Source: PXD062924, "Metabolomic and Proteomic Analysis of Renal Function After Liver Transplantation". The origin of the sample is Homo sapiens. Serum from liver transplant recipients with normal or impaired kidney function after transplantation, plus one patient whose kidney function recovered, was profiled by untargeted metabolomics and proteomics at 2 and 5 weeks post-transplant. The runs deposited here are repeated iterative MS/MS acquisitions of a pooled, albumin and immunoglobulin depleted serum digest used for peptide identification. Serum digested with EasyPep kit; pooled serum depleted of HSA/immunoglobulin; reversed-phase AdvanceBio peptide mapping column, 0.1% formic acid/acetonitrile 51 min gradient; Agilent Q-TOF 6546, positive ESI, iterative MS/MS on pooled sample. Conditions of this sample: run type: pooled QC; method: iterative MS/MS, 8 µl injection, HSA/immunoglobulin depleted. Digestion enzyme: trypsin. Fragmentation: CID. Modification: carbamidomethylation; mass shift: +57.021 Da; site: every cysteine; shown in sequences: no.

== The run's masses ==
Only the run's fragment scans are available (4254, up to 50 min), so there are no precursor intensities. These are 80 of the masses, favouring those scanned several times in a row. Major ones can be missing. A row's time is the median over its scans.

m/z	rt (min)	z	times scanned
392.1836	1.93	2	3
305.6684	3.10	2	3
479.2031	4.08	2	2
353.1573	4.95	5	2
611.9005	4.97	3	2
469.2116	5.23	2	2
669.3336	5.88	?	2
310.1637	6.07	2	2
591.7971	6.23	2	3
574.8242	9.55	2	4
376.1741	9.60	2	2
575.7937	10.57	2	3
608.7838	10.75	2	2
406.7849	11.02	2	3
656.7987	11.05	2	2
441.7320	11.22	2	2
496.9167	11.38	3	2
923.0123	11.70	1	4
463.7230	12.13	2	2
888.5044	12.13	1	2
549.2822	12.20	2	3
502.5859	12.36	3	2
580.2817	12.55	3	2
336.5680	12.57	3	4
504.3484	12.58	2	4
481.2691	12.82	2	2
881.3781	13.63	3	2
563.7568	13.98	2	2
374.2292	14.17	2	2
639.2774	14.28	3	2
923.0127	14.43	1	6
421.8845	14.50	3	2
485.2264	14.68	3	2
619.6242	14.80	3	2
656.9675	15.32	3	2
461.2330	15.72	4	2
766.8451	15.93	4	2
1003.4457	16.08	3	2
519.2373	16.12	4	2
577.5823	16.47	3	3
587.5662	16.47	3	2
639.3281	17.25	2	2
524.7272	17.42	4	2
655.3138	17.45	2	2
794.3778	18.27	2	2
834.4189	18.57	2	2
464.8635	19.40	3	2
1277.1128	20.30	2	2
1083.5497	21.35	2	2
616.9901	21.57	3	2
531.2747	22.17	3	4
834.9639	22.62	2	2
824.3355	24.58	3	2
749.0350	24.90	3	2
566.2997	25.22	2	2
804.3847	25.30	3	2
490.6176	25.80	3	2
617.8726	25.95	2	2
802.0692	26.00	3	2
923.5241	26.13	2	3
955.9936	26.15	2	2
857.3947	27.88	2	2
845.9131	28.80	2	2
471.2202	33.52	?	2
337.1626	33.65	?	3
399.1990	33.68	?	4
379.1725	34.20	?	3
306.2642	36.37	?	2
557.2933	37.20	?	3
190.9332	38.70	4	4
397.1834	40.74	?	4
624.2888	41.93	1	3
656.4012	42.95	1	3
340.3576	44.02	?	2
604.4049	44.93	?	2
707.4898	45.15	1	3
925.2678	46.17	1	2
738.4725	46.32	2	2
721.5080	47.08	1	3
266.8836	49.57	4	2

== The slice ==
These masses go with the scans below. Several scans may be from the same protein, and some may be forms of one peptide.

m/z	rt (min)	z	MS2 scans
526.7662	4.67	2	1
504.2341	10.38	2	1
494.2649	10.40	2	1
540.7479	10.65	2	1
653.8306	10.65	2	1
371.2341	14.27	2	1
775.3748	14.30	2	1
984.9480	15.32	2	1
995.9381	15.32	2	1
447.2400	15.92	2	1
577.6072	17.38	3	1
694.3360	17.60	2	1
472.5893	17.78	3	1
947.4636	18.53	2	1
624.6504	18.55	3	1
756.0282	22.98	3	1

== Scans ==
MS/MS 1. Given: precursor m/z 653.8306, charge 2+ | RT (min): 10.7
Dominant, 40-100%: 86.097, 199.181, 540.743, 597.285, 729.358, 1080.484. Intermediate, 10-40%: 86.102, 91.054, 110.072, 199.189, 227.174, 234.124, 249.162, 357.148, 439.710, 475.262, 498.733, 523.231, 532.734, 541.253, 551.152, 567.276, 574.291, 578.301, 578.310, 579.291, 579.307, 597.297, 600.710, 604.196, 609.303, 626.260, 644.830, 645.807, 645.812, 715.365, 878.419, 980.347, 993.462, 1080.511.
Peak identities: imm L/I at 86.097 | imm H at 110.072 | a2 at 199.181 | b2 at 227.174 | y6++ at 439.710 | y8++ at 540.743 | b5-H2O at 574.291 | y4 at 578.301 | y9++ at 597.285 | parent-H2O++ at 644.830 | y5 at 715.365 | b6 at 729.358 | y6 at 878.419 | y7 at 993.462 | y8 at 1080.484
Potential peptides:
* IISDYHQQFR (confidence 99%)

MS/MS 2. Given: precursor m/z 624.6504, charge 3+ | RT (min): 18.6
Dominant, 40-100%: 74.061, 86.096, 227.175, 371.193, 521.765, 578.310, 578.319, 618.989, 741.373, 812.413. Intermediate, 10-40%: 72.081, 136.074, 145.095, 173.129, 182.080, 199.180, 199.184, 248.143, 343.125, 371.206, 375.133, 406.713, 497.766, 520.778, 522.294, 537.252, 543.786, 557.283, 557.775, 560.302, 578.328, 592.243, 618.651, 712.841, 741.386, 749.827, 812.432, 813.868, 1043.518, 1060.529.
Peak identities: imm V at 72.081 | y1++ at 74.061 | imm L/I at 86.096 | imm Y at 136.074 | a2 at 199.180 | b2 at 227.175 | y7++ at 371.193 | int. QMD at 375.133 | y8++ at 406.713 | y6-H2O at 560.302 | y6 at 578.310 | parent-H2O+++ at 618.651 | y7 at 741.373 | y8 at 812.413 | b10-NH3 at 1043.518 | b10 at 1060.529
Potential peptides:
* LLLQMDSSATAYGSTVSK (confidence 90%)

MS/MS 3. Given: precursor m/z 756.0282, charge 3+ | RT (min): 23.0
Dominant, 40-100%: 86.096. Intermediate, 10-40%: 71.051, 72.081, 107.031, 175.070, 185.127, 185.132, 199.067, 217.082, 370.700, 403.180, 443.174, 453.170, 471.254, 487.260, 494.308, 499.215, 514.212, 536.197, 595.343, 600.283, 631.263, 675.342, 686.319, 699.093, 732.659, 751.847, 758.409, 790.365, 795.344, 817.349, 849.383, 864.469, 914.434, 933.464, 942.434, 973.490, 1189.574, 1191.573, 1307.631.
Peak identities: imm L/I at 86.096 | b2 at 175.070 | y6-H2O++ at 370.700 | b4 at 403.180 | y8++ at 487.260 | int. YTYA at 499.215 | y5 at 595.343 | y6 at 758.409 | b8 at 817.349 | y8 at 973.490 | y10 at 1189.574
Potential peptides:
* SSIDIEN[Deamidated]GFISESQYTYALK (confidence 80%)
* something else (confidence 20%)

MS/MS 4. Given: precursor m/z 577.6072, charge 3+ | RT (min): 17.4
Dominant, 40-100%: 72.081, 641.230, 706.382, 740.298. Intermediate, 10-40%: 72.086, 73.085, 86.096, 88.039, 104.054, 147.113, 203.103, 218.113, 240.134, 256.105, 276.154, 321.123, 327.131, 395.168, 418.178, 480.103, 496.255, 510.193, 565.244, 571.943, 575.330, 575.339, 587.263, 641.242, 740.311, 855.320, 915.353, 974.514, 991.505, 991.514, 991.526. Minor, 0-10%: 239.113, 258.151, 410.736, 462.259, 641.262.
Peak identities: imm V at 72.081 | imm V isotope at 73.085 | imm L/I at 86.096 | imm D at 88.039 | imm M at 104.054 | y1 at 147.113 | a2 at 239.113 | y2 at 276.154 | b5++ at 321.123 | b3 at 395.168 | y4 at 462.259 | y9++ at 496.255 | b4 at 510.193 | parent-NH3+++ at 571.943 | y5 at 575.339 | b5 at 641.230 | y6 at 706.382 | b6 at 740.298 | b7 at 855.320 | y9 at 991.514
Potential peptides:
* HEQDMVN[Deamidated]GIMLSVEK (confidence 98%)

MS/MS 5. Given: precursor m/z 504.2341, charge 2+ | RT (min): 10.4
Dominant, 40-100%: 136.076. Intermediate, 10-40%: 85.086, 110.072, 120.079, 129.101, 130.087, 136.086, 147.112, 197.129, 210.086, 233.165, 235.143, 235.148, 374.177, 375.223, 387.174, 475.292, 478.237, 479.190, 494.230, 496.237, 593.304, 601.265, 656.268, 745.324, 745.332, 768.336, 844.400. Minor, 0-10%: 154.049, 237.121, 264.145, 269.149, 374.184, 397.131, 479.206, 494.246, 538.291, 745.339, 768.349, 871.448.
Peak identities: imm H at 110.072 | imm F at 120.079 | imm Y at 136.076 | a2 at 235.143 | y2 at 237.121 | y3 at 374.184 | y7 at 745.324 | y8 at 844.400
Potential peptides:
* YVGGQEHFA (confidence 65%)
* something else (confidence 35%)

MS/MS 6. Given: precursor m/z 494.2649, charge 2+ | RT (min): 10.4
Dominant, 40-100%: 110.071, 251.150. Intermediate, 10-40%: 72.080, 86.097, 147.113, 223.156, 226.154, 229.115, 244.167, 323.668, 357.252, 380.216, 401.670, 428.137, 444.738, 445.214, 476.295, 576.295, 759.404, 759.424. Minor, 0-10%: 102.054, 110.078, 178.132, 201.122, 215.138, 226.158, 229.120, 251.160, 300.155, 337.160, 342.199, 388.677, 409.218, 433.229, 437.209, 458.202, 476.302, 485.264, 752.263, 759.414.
Peak identities: imm V at 72.080 | imm L/I at 86.097 | imm E at 102.054 | imm H at 110.071 | y1 at 147.113 | a2 at 201.122 | b2 at 229.120 | y5++ at 323.668 | int. AHQ at 337.160 | b3 at 342.199 | y6++ at 380.216 | y7++ at 444.738 | parent-H2O++ at 485.264 | y6 at 759.414
Potential peptides:
* VELAHQYK (confidence 90%)

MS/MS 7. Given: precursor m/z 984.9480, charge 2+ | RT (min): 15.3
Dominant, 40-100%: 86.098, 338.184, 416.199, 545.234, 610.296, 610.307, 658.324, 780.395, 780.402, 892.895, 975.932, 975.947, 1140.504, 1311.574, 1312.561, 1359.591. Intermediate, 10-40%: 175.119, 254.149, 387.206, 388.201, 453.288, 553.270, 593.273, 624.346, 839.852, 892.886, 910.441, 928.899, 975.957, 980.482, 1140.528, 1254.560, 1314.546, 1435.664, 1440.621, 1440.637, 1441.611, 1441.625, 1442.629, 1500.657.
Peak identities: imm L/I at 86.098 | y1 at 175.119 | y2 at 338.184 | a4 at 388.201 | b4 at 416.199 | y4 at 553.270 | y5-NH3 at 593.273 | y5 at 610.296 | b6 at 658.324 | y7 at 780.402 | y16++ at 892.886 | parent-H2O++ at 975.947 | y9 at 980.482 | y10 at 1140.504 | y11 at 1254.560 | y12 at 1311.574 | b13 at 1359.591 | y13 at 1440.621 | y13 isotope at 1441.625 | y13 2nd isotope at 1442.629 | b15-NH3 at 1500.657
Potential peptides:
* LAACLEGNCAEGLGTNYR (confidence 99%)

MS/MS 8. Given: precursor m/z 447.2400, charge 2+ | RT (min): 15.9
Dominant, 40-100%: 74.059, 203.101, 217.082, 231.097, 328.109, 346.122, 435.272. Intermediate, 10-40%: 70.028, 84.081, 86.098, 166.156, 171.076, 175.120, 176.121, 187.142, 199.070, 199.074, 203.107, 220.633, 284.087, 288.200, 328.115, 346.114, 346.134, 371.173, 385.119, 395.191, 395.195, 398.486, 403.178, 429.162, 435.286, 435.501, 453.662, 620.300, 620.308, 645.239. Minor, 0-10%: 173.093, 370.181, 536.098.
Peak identities: imm T at 74.059 | imm L/I at 86.098 | y1 at 175.120 | a2 at 217.082 | y2 at 288.200 | b3-H2O at 328.115 | b3 at 346.122 | y3 at 435.272
Potential peptides:
* EDTIFLR (confidence 80%)
* something else (confidence 20%)

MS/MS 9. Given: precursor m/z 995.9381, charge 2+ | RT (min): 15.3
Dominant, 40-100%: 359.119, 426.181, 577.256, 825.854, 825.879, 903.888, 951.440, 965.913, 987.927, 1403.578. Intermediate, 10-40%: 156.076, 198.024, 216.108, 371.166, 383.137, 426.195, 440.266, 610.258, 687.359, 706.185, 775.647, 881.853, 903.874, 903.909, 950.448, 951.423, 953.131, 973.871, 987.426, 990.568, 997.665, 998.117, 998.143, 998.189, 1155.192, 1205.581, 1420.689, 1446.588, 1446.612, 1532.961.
Peak identities: y16++ at 903.874 | parent-NH3++ at 987.426 | parent-NH3++ isotope at 987.927
Potential peptides:
* LAACLEGNCAEGLGTNYR with a sodium ion in place of a proton (+21.982 Da) (unlocalised) (confidence 40%)
* something else (confidence 60%)

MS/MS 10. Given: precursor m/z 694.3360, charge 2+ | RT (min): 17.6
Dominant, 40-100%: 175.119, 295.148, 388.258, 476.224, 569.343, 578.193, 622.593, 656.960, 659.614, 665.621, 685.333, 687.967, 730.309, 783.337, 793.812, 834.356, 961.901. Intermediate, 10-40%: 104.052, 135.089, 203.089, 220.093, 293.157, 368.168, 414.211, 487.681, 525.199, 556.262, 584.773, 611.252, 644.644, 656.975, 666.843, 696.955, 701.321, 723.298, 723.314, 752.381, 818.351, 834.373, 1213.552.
Peak identities: no assignments
Potential peptides: no confident match

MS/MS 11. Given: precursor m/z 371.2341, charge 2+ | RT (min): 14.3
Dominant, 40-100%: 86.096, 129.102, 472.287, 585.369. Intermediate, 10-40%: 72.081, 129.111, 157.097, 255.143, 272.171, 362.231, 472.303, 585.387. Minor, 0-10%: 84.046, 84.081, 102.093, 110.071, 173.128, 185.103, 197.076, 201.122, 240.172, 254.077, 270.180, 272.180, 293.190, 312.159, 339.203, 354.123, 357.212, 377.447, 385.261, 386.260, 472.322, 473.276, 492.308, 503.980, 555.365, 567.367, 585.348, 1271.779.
Peak identities: imm V at 72.081 | imm L/I at 86.096 | a2 at 129.102 | b2 at 157.097 | int. IS-CO at 173.128 | int. IS at 201.122 | y2-NH3 at 255.143 | b3 at 270.180 | y2 at 272.171 | y5++ at 293.190 | b4-H2O at 339.203 | b4 at 357.212 | parent-H2O++ at 362.231 | y4 at 472.287 | y5 at 585.369
Potential peptides:
* GVISIPR (confidence 90%)

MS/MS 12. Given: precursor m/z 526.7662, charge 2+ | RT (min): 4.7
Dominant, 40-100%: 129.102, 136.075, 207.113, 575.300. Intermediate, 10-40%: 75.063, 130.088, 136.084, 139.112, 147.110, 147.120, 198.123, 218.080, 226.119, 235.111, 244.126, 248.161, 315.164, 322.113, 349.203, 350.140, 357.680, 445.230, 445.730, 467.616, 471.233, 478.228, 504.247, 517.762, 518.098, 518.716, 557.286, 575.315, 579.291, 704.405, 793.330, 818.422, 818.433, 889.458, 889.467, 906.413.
Peak identities: y1-H2O at 129.102 | y1-NH3 at 130.088 | imm Y at 136.075 | y1 at 147.110 | a2 at 207.113 | b2 at 235.111 | int. DK at 244.126 | y2 at 248.161 | int. ADK at 315.164 | y3 at 349.203 | b3 at 350.140 | y8++ at 445.230 | y8++ isotope at 445.730 | b4 at 478.228 | parent-H2O++ at 517.762 | y5-H2O at 557.286 | y5 at 575.300 | y7 at 818.422 | y8 at 889.458 | b8 at 906.413
Potential peptides:
* YADKPETTK (confidence 99%)

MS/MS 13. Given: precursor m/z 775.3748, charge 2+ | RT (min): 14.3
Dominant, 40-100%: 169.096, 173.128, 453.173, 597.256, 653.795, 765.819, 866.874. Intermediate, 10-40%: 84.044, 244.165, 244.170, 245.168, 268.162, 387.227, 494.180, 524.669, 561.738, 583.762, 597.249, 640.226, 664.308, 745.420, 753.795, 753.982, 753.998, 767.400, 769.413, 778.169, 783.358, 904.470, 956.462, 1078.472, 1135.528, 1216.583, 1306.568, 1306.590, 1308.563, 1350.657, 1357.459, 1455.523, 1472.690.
Peak identities: no assignments
Potential peptides: none found

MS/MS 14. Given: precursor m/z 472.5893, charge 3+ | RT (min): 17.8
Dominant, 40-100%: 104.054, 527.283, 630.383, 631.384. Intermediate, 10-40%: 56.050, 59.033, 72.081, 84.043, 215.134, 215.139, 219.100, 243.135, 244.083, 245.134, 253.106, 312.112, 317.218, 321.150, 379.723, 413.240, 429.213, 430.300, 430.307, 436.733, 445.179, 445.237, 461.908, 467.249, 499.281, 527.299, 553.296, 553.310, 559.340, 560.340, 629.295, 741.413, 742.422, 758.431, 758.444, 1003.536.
Peak identities: imm V at 72.081 | imm E-H2O at 84.043 | imm M at 104.054 | a2 at 215.139 | b2 at 243.135 | y3 at 317.218 | y7++ at 379.723 | b4 at 413.240 | y4 at 430.300 | y8-NH3++ at 436.733 | y8++ at 445.237 | b5 at 527.283 | y5 at 559.340 | y6 at 630.383 | y7-NH3 at 741.413 | y7 at 758.444 | y9 at 1003.536
Potential peptides:
* LEVANMQAELVAK (confidence 99%)

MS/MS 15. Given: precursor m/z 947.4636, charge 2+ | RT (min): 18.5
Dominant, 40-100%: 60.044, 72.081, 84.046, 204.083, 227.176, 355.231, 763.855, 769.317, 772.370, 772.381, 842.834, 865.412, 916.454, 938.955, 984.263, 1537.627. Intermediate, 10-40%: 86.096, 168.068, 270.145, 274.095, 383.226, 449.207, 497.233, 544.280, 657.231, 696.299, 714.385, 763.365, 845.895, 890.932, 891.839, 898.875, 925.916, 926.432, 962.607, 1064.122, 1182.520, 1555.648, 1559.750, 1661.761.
Peak identities: no assignments
Potential peptides: not identified

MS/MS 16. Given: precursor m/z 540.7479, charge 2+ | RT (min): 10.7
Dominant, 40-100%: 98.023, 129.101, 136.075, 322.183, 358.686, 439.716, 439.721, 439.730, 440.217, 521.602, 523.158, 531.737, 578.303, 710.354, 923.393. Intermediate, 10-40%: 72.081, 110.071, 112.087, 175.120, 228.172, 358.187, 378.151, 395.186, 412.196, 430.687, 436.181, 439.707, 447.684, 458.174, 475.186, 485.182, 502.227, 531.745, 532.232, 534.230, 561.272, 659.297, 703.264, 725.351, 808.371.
Peak identities: imm H at 110.071 | imm R-NH3 at 112.087 | imm Y at 136.075 | y1 at 175.120 | y2 at 322.183 | y5++ at 358.187 | y6++ at 439.716 | b4-H2O at 485.182 | parent-H2O++ at 531.737 | parent-NH3++ at 532.232 | y4-NH3 at 561.272 | y4 at 578.303
Potential peptides:
* SDYHQQFR (confidence 99%)

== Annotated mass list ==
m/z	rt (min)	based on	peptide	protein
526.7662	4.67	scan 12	YADKPETTK	ORM1 (or a close relative)
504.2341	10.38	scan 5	YVGGQEHFA (uncertain)	ORM1, if the peptide is right
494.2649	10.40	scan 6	VELAHQYK	APOB
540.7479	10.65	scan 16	SDYHQQFR	APOB
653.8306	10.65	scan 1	IISDYHQQFR	APOB
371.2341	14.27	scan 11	GVISIPR	APOB
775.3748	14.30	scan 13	unassigned	-
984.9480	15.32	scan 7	LAACLEGNCAEGLGTNYR	F2
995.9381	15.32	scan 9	LAACLEGNCAEGLGTNYR, carrying a sodium ion in place of a proton (+21.982 Da) at an undetermined site (only a guess)	F2, if the peptide is right
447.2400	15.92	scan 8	EDTIFLR (uncertain)	ORM1 (or a close relative), if the peptide is right
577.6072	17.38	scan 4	HEQDMVN[Deamidated]GIMLSVEK	APOB
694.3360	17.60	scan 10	unassigned	-
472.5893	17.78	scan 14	LEVANMQAELVAK	APOB
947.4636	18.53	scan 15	unassigned	-
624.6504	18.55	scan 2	LLLQMDSSATAYGSTVSK	APOB
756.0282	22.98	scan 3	SSIDIEN[Deamidated]GFISESQYTYALK (uncertain)	CFH, if the peptide is right

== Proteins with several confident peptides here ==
- Scans 1, 2, 4, 6, 11, 14 and 16: 7 peptides of Apolipoprotein B-100 (APOB, P04114). These scans cover residues 746-760, 864-876, 1122-1128, 1146-1163, 2362-2369 and 4487-4496 of its 4563 residues.